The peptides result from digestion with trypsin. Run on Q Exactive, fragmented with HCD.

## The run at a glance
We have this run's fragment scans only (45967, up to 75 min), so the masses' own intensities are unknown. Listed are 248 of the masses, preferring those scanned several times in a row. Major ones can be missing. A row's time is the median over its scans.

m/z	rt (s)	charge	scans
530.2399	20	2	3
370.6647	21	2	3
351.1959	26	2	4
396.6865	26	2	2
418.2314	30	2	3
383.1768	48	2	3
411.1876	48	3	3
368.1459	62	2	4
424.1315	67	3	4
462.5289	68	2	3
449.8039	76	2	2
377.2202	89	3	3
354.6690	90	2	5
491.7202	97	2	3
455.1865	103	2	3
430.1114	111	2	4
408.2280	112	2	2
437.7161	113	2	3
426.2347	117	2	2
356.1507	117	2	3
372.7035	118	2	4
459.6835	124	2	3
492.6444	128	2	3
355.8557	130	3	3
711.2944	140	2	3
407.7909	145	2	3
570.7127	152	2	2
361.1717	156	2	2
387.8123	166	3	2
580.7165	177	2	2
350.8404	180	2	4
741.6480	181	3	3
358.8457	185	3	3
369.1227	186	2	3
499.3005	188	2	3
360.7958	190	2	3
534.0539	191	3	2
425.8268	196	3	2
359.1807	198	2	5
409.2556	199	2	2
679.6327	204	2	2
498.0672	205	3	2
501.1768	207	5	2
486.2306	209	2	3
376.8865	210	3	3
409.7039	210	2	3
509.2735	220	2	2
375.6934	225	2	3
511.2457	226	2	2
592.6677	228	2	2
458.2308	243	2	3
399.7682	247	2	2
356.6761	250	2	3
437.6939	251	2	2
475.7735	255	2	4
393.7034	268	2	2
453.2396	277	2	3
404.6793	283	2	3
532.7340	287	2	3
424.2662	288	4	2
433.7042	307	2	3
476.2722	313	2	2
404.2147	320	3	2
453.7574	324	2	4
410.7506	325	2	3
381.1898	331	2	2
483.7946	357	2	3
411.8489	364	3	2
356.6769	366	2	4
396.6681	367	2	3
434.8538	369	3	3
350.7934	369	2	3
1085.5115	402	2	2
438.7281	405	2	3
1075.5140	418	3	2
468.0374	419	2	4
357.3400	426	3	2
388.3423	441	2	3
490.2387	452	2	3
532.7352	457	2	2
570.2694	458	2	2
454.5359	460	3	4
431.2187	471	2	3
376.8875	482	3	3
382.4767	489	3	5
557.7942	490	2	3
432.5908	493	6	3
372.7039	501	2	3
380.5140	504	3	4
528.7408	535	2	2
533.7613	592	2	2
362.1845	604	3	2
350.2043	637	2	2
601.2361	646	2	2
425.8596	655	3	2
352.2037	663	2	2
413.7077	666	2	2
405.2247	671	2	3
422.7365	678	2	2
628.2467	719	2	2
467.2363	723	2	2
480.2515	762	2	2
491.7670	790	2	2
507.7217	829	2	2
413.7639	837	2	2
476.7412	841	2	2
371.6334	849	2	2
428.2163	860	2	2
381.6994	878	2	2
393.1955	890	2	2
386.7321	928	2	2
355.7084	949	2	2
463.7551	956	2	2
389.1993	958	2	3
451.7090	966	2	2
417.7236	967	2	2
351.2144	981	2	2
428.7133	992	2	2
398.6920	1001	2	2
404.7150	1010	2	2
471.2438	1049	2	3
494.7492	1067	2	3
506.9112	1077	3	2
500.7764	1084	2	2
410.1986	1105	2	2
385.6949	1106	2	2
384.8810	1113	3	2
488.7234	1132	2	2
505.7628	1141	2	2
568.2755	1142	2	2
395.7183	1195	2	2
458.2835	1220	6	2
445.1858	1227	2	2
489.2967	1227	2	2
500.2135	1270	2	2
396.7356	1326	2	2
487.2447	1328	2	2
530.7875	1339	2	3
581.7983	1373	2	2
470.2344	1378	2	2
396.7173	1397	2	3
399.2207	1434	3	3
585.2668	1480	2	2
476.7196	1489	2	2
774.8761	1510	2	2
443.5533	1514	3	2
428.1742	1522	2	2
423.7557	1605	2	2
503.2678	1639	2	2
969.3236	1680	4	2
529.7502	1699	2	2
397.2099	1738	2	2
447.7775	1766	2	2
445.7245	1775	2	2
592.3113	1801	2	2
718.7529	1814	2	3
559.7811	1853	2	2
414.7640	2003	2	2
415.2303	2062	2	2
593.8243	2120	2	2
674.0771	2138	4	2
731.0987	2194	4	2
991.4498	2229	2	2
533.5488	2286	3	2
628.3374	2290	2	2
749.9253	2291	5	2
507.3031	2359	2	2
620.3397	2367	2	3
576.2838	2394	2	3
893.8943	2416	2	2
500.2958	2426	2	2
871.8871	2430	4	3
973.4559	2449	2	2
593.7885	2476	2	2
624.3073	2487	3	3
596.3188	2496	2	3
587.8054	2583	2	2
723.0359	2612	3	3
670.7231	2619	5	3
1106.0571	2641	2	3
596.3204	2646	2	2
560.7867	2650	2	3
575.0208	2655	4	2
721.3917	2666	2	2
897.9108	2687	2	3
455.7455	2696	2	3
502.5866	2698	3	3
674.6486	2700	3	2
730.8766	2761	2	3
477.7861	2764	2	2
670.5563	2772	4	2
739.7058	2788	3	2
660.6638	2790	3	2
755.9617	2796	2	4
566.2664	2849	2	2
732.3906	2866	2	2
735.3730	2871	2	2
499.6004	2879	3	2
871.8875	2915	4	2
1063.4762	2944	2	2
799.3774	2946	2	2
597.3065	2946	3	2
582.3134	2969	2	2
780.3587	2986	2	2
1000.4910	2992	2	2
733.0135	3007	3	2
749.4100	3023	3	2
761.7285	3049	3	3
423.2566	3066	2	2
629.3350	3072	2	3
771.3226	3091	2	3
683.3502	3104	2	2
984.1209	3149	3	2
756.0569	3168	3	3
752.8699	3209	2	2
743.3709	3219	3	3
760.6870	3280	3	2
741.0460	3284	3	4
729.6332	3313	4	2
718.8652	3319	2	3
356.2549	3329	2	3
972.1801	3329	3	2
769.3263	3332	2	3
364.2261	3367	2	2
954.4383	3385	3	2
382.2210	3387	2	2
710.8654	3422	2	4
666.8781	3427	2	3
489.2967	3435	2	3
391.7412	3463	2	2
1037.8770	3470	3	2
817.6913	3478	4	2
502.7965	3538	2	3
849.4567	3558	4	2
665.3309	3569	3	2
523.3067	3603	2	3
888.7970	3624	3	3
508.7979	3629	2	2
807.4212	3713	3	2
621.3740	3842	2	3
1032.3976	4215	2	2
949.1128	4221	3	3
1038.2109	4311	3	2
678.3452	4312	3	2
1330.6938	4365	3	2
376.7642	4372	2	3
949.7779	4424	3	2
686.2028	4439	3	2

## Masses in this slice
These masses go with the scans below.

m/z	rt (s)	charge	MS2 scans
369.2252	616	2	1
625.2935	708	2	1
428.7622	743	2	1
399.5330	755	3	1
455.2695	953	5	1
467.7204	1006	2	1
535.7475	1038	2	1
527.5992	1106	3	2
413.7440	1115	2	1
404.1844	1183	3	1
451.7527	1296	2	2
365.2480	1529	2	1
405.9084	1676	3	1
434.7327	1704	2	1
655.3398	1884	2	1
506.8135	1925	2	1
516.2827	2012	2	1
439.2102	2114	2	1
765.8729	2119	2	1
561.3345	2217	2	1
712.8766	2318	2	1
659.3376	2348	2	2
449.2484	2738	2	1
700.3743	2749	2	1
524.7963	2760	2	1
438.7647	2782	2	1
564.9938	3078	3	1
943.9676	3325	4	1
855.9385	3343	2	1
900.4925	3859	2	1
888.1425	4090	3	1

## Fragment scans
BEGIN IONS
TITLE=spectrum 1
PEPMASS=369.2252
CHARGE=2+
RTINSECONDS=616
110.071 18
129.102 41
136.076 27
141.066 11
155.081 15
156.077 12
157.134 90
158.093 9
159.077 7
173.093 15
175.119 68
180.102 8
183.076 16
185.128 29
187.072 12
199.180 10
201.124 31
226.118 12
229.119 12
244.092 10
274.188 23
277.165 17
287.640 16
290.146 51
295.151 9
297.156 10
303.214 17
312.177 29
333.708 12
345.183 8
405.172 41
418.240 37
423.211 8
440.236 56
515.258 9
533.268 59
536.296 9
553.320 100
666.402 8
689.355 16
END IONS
Candidate sequences: unknown

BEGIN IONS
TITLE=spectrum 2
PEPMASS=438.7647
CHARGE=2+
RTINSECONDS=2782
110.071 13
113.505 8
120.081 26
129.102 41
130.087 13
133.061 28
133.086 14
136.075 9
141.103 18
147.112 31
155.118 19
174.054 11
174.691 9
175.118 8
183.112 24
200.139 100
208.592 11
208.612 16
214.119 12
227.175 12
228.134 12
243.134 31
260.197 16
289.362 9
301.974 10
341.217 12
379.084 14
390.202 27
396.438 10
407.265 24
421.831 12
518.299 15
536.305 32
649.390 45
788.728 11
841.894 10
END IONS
Candidate sequences: {"NIIEFLK": "high"}
Peak assignments:
120.081,imm F
129.102,y1-H2O
130.087,y1-NH3
147.112,y1
200.139,a2
227.175,int II
228.134,b2
243.134,int IE
260.197,y2
341.217,b3
390.202,int IEF
407.265,y3
518.299,y4-H2O
536.305,y4
649.390,y5

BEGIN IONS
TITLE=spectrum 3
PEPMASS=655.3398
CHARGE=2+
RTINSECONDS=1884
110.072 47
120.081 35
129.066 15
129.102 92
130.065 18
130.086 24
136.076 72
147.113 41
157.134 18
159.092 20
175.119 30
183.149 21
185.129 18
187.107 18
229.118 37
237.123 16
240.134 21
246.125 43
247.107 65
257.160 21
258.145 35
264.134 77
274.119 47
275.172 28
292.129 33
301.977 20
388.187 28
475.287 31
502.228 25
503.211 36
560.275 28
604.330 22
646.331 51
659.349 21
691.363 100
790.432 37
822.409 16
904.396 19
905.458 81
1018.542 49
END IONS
Candidate sequences: {"QYIDVSESLQK": "very high"}
Peak assignments:
129.102,y1-H2O
130.086,y1-NH3
136.076,imm Y
147.113,y1
187.107,int VS
229.118,int ID
257.160,y2-H2O
258.145,y2-NH3
264.134,a2
274.119,b2-H2O
275.172,y2
292.129,b2
388.187,b3-NH3
475.287,y4
502.228,b4-H2O
503.211,b4-NH3
604.330,y5
646.331,prec-H2O 2+
691.363,y6
790.432,y7
905.458,y8
1018.542,y9

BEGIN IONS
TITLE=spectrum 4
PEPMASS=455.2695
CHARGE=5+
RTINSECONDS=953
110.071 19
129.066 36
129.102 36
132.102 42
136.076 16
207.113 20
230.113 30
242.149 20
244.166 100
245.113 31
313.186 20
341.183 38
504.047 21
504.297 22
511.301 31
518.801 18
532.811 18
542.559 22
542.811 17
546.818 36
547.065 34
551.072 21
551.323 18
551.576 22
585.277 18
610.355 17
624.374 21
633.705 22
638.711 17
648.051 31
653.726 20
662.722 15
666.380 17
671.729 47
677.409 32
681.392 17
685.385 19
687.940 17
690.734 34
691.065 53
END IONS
Candidate sequences: unidentified

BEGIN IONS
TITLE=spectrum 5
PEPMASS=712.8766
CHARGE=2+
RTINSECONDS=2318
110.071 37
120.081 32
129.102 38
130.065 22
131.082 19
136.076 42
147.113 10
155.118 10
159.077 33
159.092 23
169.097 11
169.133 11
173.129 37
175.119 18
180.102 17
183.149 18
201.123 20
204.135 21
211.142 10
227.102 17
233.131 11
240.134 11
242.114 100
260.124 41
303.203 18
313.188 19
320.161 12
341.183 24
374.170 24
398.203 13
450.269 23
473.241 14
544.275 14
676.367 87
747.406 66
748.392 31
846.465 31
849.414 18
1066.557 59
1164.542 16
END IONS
Candidate sequences: {"SATVGYVAPEFVGK": "very high"}
Peak assignments:
120.081,imm F
129.102,y1-H2O
131.082,a2
136.076,imm Y
147.113,y1
159.077,b2
169.097,int AP
173.129,int TV-CO
201.123,int TV
204.135,y2
227.102,int PE
242.114,b3-H2O
260.124,b3
303.203,y3
320.161,int VGY
341.183,b4-H2O
374.170,int PEF
398.203,b5-H2O
450.269,y4
473.241,int PEFV
676.367,y6
747.406,y7
846.465,y8
1066.557,y10

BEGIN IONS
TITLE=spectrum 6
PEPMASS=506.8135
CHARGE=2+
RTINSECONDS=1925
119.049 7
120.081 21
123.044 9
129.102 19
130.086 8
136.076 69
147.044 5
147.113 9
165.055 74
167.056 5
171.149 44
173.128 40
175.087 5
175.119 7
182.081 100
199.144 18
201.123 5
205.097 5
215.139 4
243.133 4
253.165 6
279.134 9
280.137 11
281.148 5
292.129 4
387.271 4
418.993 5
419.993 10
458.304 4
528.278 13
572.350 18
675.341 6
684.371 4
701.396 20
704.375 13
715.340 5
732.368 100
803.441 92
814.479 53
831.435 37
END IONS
Candidate sequences: {"VVLENAIVR": "very high"}
Peak assignments:
171.149,a2
175.119,y1
199.144,b2
387.271,y3
458.304,y4
572.350,y5
684.371,y6-NH3
701.396,y6
814.479,y7

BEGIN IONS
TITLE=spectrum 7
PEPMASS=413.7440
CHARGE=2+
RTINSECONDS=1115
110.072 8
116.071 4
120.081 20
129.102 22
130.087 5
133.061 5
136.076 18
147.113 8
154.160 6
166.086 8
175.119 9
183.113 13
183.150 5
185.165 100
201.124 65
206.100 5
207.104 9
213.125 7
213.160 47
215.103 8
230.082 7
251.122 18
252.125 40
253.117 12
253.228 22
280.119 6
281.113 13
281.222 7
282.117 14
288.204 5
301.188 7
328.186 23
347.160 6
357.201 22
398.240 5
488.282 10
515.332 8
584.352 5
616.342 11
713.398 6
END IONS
Candidate sequences: {"LPQAEIR": "low", "LPQAELR": "low"}
Peak assignments, taking the likeliest candidate:
175.119,y1
183.150,a2
288.204,y2
357.201,y6 2+
488.282,y4
616.342,y5
713.398,y6

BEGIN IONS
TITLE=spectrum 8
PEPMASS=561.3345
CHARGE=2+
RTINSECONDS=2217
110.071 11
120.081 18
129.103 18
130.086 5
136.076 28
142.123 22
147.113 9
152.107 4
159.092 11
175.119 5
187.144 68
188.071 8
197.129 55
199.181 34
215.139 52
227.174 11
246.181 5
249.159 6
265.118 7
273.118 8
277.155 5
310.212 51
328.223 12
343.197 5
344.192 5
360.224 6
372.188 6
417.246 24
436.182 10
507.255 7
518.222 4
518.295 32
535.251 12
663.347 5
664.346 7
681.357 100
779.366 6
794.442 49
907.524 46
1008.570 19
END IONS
Candidate sequences: {"ITLIYTGNVK": "very high"}
Peak assignments:
129.103,y1-H2O
130.086,y1-NH3
136.076,imm Y
147.113,y1
187.144,a2
197.129,b2-H2O
199.181,int LI-CO
215.139,b2
227.174,int LI
246.181,y2
249.159,int IY-CO
265.118,int YT
273.118,int TGN
277.155,int IY
310.212,b3-H2O
328.223,b3
343.197,y3-NH3
360.224,y3
372.188,int TGNV
417.246,y4
436.182,int YTGN
518.295,y5
663.347,y6-H2O
681.357,y6
794.442,y7
907.524,y8
1008.570,y9

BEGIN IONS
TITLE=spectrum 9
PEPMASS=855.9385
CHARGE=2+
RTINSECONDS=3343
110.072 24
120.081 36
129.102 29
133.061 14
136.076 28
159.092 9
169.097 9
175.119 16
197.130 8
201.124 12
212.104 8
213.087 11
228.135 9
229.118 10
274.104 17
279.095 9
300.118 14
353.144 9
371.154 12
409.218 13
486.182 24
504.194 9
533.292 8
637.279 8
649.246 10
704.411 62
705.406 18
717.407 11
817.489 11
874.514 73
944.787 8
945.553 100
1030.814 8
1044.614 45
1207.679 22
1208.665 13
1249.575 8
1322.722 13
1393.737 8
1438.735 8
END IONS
Candidate sequences: {"ETSADYVAGLPVVSFR": "very high"}
Peak assignments:
120.081,imm F
136.076,imm Y
175.119,y1
197.130,int PV
213.087,b2-H2O
228.135,int VAG
274.104,int SAD
279.095,int DY
300.118,b3-H2O
371.154,b4-H2O
409.218,y3
486.182,b5-H2O
504.194,b5
649.246,b6-H2O
704.411,y6
817.489,y7
874.514,y8
945.553,y9
1044.614,y10
1207.679,y11
1322.722,y12
1393.737,y13

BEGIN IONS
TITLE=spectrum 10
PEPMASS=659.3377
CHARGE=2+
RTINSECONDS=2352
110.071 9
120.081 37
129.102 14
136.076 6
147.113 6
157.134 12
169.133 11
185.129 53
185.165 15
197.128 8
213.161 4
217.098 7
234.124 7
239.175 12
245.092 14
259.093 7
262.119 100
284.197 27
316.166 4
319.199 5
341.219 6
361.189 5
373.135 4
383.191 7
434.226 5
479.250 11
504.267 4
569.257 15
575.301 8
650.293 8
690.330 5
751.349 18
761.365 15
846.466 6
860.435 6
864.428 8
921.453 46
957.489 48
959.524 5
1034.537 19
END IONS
Candidate sequences: {"FNVPVADADIEK": "very high"}
Peak assignments:
120.081,imm F
129.102,y1-H2O
147.113,y1
169.133,int VP-CO
197.128,int VP
234.124,a2
245.092,b2-NH3
262.119,b2
361.189,b3
373.135,int ADAD
383.191,int PVAD
479.250,y9 2+
504.267,y4
569.257,int PVADAD
575.301,y5
690.330,y6
761.365,y7
860.435,y8
957.489,y9

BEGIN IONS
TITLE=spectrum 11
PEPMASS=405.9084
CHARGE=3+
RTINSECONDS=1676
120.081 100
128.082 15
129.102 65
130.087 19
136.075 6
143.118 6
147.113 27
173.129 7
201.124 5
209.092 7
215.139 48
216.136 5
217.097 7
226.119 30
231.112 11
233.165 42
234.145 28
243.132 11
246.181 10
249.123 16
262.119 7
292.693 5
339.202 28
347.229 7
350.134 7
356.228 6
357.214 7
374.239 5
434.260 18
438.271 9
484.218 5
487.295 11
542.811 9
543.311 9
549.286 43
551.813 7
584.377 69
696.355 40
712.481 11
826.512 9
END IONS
Candidate sequences: {"LEFNKPLQVK": "very high"}
Peak assignments:
120.081,imm F
129.102,y1-H2O
130.087,y1-NH3
147.113,y1
215.139,a2
243.132,b2
246.181,y2
262.119,int FN
292.693,y5 2+
339.202,int PLQ
356.228,y3-H2O
357.214,y3-NH3
374.239,y3
438.271,int PLQV
487.295,y8 2+
542.811,y9-H2O 2+
543.311,y9-NH3 2+
551.813,y9 2+
584.377,y5
712.481,y6
826.512,y7

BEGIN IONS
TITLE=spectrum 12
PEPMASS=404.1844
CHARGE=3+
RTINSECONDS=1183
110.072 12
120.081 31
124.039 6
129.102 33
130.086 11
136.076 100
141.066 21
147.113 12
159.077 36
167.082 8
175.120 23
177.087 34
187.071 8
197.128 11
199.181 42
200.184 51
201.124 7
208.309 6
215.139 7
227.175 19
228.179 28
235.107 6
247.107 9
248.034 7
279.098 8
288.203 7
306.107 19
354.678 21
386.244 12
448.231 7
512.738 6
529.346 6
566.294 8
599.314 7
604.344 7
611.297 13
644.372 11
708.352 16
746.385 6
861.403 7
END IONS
Candidate sequences: {"GEYDFSHEVK": "very high"}
Peak assignments:
110.072,imm H
120.081,imm F
129.102,y1-H2O
130.086,y1-NH3
136.076,imm Y
147.113,y1
159.077,a2
187.071,b2
512.738,y8 2+
599.314,y5
746.385,y6
861.403,y7

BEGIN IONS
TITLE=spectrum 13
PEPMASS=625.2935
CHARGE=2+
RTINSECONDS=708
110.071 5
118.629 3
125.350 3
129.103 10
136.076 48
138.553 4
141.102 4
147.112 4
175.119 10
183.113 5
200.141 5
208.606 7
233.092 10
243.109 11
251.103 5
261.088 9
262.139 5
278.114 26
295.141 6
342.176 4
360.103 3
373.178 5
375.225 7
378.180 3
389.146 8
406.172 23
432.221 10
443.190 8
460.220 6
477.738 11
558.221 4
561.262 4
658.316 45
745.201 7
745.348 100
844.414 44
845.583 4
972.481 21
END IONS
Candidate sequences: {"YNQVSPEQER": "very high"}
Peak assignments:
136.076,imm Y
175.119,y1
243.109,int NQ
261.088,b2-NH3
278.114,b2
342.176,int NQV
373.178,y6 2+
378.180,a3
389.146,b3-NH3
406.172,b3
432.221,y3
477.738,y8-H2O 2+
561.262,y4
658.316,y5
745.348,y6
844.414,y7
972.481,y8

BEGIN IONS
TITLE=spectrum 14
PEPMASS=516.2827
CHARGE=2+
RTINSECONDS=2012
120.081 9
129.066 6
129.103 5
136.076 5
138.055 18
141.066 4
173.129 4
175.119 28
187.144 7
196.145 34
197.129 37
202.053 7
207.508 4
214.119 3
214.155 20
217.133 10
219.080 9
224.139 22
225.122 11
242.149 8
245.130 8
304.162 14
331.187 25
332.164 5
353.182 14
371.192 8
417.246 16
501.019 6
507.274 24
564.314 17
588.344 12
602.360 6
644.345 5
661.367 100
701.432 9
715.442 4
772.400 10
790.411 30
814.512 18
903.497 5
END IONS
Candidate sequences: {"QLEPFIER": "very high"}
Peak assignments:
120.081,imm F
175.119,y1
214.155,a2
217.133,int PF-CO
224.139,b2-H2O
225.122,b2-NH3
242.149,b2
245.130,int PF
304.162,y2
331.187,y5 2+
353.182,b3-H2O
371.192,b3
417.246,y3
507.274,prec-H2O 2+
564.314,y4
644.345,y5-NH3
661.367,y5
772.400,y6-H2O
790.411,y6
903.497,y7

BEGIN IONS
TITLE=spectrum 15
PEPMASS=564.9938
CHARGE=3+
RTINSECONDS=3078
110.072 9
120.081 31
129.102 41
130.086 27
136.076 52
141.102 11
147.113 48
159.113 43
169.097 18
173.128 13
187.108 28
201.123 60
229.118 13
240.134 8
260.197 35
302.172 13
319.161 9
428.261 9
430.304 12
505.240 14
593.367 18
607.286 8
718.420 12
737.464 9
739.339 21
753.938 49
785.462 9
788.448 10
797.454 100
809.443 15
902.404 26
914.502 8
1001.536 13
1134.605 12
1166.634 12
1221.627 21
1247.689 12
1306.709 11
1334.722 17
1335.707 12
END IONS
Candidate sequences: {"VSALRPIFSEYGLLK": "very high"}
Peak assignments:
120.081,imm F
129.102,y1-H2O
130.086,y1-NH3
136.076,imm Y
147.113,y1
159.113,a2
169.097,b2-H2O
187.108,b2
240.134,b3-H2O
260.197,y2
428.261,int SALR
430.304,y4
593.367,y5
718.420,y12 2+
737.464,b7
753.938,y13 2+
788.448,y14-H2O 2+
797.454,y14 2+
809.443,y7

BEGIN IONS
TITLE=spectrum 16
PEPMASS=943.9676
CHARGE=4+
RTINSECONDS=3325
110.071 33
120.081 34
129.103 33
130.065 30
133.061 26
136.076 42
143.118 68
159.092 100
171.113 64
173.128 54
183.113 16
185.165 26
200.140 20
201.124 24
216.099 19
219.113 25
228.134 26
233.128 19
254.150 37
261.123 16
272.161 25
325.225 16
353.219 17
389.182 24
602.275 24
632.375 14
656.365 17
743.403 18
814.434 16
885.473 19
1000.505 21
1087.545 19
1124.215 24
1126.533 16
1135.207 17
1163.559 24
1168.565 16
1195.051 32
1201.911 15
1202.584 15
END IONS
Candidate sequences: no peptide assigned

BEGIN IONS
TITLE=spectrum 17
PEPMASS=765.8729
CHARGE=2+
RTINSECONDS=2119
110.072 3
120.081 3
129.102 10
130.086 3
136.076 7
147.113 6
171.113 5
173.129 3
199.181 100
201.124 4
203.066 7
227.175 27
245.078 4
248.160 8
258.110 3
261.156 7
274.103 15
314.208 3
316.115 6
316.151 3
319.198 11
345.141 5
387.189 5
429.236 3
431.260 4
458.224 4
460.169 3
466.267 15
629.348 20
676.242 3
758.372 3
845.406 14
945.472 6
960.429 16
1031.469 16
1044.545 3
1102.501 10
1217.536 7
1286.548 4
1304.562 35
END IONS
Candidate sequences: {"LISDAADSEYFATK": "very high"}
Peak assignments:
120.081,imm F
129.102,y1-H2O
130.086,y1-NH3
136.076,imm Y
147.113,y1
173.129,int IS-CO
199.181,a2
201.124,int IS
203.066,int SD
227.175,b2
248.160,y2
258.110,int DAA
274.103,int SDA
314.208,b3
316.151,int ISD
319.198,y3
345.141,int SDAA
387.189,int ISDA
429.236,b4
466.267,y4
758.372,y6
845.406,y7
960.429,y8
1031.469,y9
1102.501,y10
1217.536,y11
1286.548,y12-H2O
1304.562,y12

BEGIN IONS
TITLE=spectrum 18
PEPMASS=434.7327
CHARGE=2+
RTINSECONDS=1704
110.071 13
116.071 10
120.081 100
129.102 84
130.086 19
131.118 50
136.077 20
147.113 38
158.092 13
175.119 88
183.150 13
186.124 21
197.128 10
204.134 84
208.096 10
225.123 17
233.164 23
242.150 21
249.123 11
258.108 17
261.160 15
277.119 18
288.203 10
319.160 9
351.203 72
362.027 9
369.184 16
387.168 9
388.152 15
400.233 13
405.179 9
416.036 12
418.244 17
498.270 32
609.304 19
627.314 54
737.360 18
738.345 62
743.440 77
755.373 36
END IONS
Candidate sequences: {"IQEFFGK": "very high"}
Peak assignments:
120.081,imm F
129.102,y1-H2O
130.086,y1-NH3
147.113,y1
186.124,y2-H2O
204.134,y2
225.123,b2-NH3
242.150,b2
249.123,int EF-CO
258.108,int QE
277.119,int EF
351.203,y3
369.184,y6-H2O 2+
387.168,int QEF-H2O
405.179,int QEF
498.270,y4
609.304,y5-H2O
627.314,y5
737.360,y6-H2O
738.345,y6-NH3
755.373,y6

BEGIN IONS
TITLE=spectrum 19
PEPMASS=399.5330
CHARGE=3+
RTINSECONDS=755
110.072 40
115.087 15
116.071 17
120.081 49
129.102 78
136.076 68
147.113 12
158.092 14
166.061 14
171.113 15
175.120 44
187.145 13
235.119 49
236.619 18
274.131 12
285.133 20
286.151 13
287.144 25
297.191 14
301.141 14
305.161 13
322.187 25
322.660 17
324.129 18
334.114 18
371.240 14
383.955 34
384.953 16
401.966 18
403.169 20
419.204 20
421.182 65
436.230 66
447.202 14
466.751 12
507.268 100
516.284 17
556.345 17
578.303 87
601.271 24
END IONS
Candidate sequences: {"PHGEPTAANFR": "very high"}
Peak assignments:
110.072,imm H
120.081,imm F
158.092,y1-NH3
175.120,y1
235.119,b2
274.131,b3-H2O
301.141,b6-H2O 2+
305.161,y2-NH3
322.187,y2
324.129,int HGE
403.169,b4-H2O
419.204,y3-NH3
421.182,b4
436.230,y3
507.268,y4
578.303,y5
601.271,b6-H2O

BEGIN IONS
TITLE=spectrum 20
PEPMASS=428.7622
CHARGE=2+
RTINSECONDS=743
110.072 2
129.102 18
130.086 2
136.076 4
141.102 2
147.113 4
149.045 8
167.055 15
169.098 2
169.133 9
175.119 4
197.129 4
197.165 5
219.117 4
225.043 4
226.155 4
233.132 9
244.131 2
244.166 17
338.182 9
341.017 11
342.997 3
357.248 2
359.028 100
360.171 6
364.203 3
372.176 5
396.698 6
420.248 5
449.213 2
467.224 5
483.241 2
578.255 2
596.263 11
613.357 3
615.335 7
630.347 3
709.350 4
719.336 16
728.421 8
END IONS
Candidate sequences: {"KIEELPK": "very high"}
Peak assignments:
129.102,y1-H2O
130.086,y1-NH3
147.113,y1
226.155,y2-H2O
244.166,y2
357.248,y3
420.248,prec-NH3 2+
483.241,b4-NH3
613.357,b5
615.335,y5
728.421,y6

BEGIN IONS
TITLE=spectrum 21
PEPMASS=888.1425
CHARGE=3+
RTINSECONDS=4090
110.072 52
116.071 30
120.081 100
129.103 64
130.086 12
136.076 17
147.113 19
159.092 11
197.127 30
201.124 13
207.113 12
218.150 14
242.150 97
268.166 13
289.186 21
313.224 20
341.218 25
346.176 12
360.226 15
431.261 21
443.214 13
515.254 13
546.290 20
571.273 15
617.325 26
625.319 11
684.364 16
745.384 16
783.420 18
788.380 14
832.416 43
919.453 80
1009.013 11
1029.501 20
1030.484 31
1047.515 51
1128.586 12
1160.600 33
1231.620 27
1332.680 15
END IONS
Candidate sequences: {"GALVDDIVYTVALTAIQSSQADAAAAK": "high", "GALVDDIVYTVALTAIQSSQADAAAKA": "very low"}
Peak assignments, taking the likeliest candidate:
129.103,y1-H2O
130.086,y1-NH3
136.076,imm Y
147.113,y1
201.124,y2-NH3
218.150,y2
242.150,b3
289.186,y3
313.224,a4
341.218,b4
360.226,y4
431.261,y5
443.214,int LVDD
515.254,y11-H2O 2+
546.290,y6
571.273,b6
617.325,y7
684.364,b7
745.384,y8
783.420,b8
832.416,y9
919.453,y10
1029.501,y11-H2O
1030.484,y11-NH3
1047.515,y11
1128.586,b11-H2O
1160.600,y12
1231.620,y13
1332.680,y14

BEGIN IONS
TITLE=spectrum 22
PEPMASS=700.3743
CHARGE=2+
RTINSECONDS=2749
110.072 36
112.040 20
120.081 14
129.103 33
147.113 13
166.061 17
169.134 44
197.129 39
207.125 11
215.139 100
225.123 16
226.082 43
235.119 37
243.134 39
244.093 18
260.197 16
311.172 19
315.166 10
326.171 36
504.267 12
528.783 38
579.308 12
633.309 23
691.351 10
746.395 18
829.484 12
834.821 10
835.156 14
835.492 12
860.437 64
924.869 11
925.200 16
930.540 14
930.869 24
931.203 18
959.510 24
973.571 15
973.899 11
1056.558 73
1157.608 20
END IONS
Candidate sequences: {"EITPVNIEDELK": "very high"}
Peak assignments:
129.103,y1-H2O
147.113,y1
169.134,int PV-CO
197.129,int PV
215.139,a2
225.123,b2-H2O
243.134,b2
260.197,y2
311.172,int PVN
326.171,b3-H2O
504.267,y4
528.783,y9 2+
579.308,y10 2+
633.309,y5
746.395,y6
860.437,y7
959.510,y8
1056.558,y9
1157.608,y10

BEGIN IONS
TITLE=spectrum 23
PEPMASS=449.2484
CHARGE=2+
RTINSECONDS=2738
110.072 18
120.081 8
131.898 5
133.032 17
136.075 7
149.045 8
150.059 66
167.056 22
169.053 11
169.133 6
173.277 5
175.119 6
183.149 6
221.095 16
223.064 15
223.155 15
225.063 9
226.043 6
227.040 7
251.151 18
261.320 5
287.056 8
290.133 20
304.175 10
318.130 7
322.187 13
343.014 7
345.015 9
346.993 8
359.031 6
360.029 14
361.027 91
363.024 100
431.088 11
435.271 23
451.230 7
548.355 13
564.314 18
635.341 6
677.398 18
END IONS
Candidate sequences: {"YGIELFR": "high"}
Peak assignments:
120.081,imm F
136.075,imm Y
175.119,y1
304.175,y2-H2O
322.187,y2
435.271,y3
564.314,y4
677.398,y5

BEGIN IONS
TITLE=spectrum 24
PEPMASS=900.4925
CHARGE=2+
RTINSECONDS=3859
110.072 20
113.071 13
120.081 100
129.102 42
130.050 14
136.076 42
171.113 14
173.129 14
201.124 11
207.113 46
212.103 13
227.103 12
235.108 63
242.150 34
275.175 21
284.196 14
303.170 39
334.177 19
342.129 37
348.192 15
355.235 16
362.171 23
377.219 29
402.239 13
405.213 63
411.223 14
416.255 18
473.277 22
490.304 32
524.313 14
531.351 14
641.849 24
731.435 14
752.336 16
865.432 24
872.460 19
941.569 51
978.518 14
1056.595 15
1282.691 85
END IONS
Candidate sequences: {"AYLGLPEDPIAELLASK": "very high"}
Peak assignments:
129.102,y1-H2O
136.076,imm Y
207.113,a2
235.108,b2
284.196,int LGL
334.177,int YLG
342.129,int PED
348.192,b3
377.219,a4
405.213,b4
411.223,int PIAE
524.313,int PIAEL
531.351,y5
641.849,y12 2+
731.435,y7
941.569,y9
1056.595,y10
1282.691,y12

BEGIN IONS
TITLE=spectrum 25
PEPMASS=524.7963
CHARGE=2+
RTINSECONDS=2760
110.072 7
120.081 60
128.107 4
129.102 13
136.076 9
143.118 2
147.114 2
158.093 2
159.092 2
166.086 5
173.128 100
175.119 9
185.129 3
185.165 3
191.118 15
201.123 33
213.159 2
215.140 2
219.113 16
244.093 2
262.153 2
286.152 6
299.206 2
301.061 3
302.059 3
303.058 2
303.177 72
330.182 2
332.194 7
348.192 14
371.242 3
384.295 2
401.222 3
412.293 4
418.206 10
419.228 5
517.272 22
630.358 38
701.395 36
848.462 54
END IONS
Candidate sequences: {"SIFALVDQR": "very high"}
Peak assignments:
120.081,imm F
158.093,y1-NH3
173.128,a2
175.119,y1
185.129,int AL
185.165,int LV-CO
191.118,int FA-CO
201.123,b2
213.159,int LV
219.113,int FA
244.093,int DQ
286.152,y2-NH3
303.177,y2
330.182,b3-H2O
332.194,int IFA
348.192,b3
401.222,b4-H2O
418.206,y3
419.228,b4
517.272,y4
630.358,y5
701.395,y6
848.462,y7

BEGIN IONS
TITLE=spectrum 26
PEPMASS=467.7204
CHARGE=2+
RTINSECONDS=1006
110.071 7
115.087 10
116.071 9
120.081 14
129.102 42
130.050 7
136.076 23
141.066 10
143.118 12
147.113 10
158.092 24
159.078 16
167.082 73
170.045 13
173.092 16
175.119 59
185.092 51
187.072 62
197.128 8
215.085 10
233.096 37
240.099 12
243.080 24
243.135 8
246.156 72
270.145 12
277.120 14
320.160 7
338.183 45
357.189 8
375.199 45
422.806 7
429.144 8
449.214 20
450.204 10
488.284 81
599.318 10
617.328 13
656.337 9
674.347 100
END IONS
Candidate sequences: {"EMGELEAR": "very high"}
Peak assignments:
158.092,y1-NH3
159.078,int GE-CO
175.119,y1
187.072,int GE
233.096,a2
243.080,b2-H2O
243.135,int EL
246.156,y2
357.189,y3-H2O
375.199,y3
429.144,b4-H2O
488.284,y4
599.318,y5-H2O
617.328,y5
656.337,y6-H2O
674.347,y6

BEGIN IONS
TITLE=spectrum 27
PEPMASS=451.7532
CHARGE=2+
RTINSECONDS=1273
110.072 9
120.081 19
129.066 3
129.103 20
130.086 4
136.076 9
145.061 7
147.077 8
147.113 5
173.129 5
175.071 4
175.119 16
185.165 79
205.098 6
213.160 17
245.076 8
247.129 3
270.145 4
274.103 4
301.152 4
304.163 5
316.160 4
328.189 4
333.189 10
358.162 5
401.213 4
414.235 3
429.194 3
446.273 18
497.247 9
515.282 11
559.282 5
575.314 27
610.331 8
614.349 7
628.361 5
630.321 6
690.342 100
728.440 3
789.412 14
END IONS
Candidate sequences: {"LVDELASR": "very high"}
Peak assignments:
175.119,y1
185.165,a2
213.160,b2
245.076,int DE
316.160,y3-NH3
328.189,b3
333.189,y3
358.162,int DEL
446.273,y4
575.314,y5
690.342,y6
789.412,y7

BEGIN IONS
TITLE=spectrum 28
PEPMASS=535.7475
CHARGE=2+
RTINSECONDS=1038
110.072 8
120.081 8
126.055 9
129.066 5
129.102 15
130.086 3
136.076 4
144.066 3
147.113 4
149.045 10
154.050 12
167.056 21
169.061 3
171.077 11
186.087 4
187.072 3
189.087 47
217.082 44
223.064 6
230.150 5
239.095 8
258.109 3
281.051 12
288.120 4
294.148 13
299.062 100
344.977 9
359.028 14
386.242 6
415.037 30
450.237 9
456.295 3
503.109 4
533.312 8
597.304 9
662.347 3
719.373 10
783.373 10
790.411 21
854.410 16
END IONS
Candidate sequences: {"SEAGEFGVM(+15.99)K": "very high"}
Peak assignments:
120.081,imm F
129.102,y1-H2O
130.086,y1-NH3
147.113,y1
189.087,a2
217.082,b2
230.150,y2-CH4SO
258.109,int EAG
288.120,b3
294.148,y2
386.242,y4-CH4SO
450.237,y4
533.312,y5-CH4SO
597.304,y5
662.347,y6-CH4SO
719.373,y7-CH4SO
783.373,y7
790.411,y8-CH4SO
854.410,y8

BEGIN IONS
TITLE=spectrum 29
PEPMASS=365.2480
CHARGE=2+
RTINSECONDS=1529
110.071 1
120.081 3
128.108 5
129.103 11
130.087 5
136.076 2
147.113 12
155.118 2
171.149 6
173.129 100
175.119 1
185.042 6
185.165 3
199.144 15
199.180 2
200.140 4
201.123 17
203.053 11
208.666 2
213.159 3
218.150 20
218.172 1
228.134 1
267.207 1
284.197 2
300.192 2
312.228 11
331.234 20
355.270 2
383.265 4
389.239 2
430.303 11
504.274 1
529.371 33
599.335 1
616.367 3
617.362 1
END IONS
Candidate sequences: {"SIVVLAK": "moderate"}
Peak assignments:
129.103,y1-H2O
130.087,y1-NH3
147.113,y1
171.149,int VV-CO
173.129,a2
185.165,int IV-CO
199.144,int VV
200.140,y2-H2O
201.123,b2
213.159,int IV
218.150,y2
284.197,int VLA
300.192,b3
312.228,int IVV
331.234,y3
383.265,int VVLA
430.303,y4
529.371,y5

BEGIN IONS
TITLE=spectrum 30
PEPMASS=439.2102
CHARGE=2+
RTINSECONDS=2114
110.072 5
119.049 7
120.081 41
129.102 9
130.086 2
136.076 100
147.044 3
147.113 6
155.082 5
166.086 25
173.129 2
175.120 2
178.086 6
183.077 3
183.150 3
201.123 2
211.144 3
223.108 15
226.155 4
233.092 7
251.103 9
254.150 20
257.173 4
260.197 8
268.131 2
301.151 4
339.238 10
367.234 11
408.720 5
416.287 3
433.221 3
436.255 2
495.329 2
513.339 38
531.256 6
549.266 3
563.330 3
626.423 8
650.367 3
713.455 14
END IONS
Candidate sequences: {"KGDFTYF": "low"}
Peak assignments:
120.081,imm F
136.076,imm Y
166.086,y1
301.151,b3
531.256,b5-H2O
549.266,b5

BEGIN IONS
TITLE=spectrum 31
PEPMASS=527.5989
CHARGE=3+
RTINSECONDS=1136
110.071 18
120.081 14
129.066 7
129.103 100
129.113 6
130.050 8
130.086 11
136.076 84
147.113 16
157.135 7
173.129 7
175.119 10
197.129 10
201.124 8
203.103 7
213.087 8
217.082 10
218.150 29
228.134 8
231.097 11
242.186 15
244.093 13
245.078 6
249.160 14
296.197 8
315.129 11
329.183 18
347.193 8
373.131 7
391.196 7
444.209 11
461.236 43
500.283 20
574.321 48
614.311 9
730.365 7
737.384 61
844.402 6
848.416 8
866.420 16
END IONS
Candidate sequences: {"LKDEQTEYLNEAK": "very high"}
Peak assignments:
129.103,y1-H2O
130.086,y1-NH3
136.076,imm Y
147.113,y1
201.124,y2-NH3
203.103,int TE-CO
213.087,int TE-H2O
217.082,int DE-CO
218.150,y2
228.134,int LN
231.097,int TE
242.186,b2
244.093,int NE
245.078,int DE
315.129,int NEA
329.183,y3-H2O
347.193,y3
391.196,int YLN
444.209,y4-NH3
461.236,y4
574.321,y5
614.311,b5
737.384,y6
844.402,b7
848.416,y7-H2O
866.420,y7

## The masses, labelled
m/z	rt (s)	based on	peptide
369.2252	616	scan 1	unknown
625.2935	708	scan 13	YNQVSPEQER
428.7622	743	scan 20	KIEELPK
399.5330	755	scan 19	PHGEPTAANFR
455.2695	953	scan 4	unknown
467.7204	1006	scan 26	EMGELEAR
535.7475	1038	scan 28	SEAGEFGVM(+15.99)K
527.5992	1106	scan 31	LKDEQTEYLNEAK
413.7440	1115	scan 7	LPQAEIR (only a guess)
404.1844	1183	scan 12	GEYDFSHEVK
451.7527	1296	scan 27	LVDELASR
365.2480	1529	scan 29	SIVVLAK (uncertain)
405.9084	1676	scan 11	LEFNKPLQVK
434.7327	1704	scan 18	IQEFFGK
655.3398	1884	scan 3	QYIDVSESLQK
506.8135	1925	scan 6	VVLENAIVR
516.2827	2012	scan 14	QLEPFIER
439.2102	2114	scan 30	KGDFTYF (only a guess)
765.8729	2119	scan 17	LISDAADSEYFATK
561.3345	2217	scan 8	ITLIYTGNVK
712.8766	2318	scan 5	SATVGYVAPEFVGK
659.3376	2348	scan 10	FNVPVADADIEK
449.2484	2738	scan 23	YGIELFR
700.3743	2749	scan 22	EITPVNIEDELK
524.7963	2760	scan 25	SIFALVDQR
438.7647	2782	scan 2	NIIEFLK
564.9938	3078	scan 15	VSALRPIFSEYGLLK
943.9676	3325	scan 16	unknown
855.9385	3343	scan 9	ETSADYVAGLPVVSFR
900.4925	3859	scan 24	AYLGLPEDPIAELLASK
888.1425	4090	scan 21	GALVDDIVYTVALTAIQSSQADAAAAK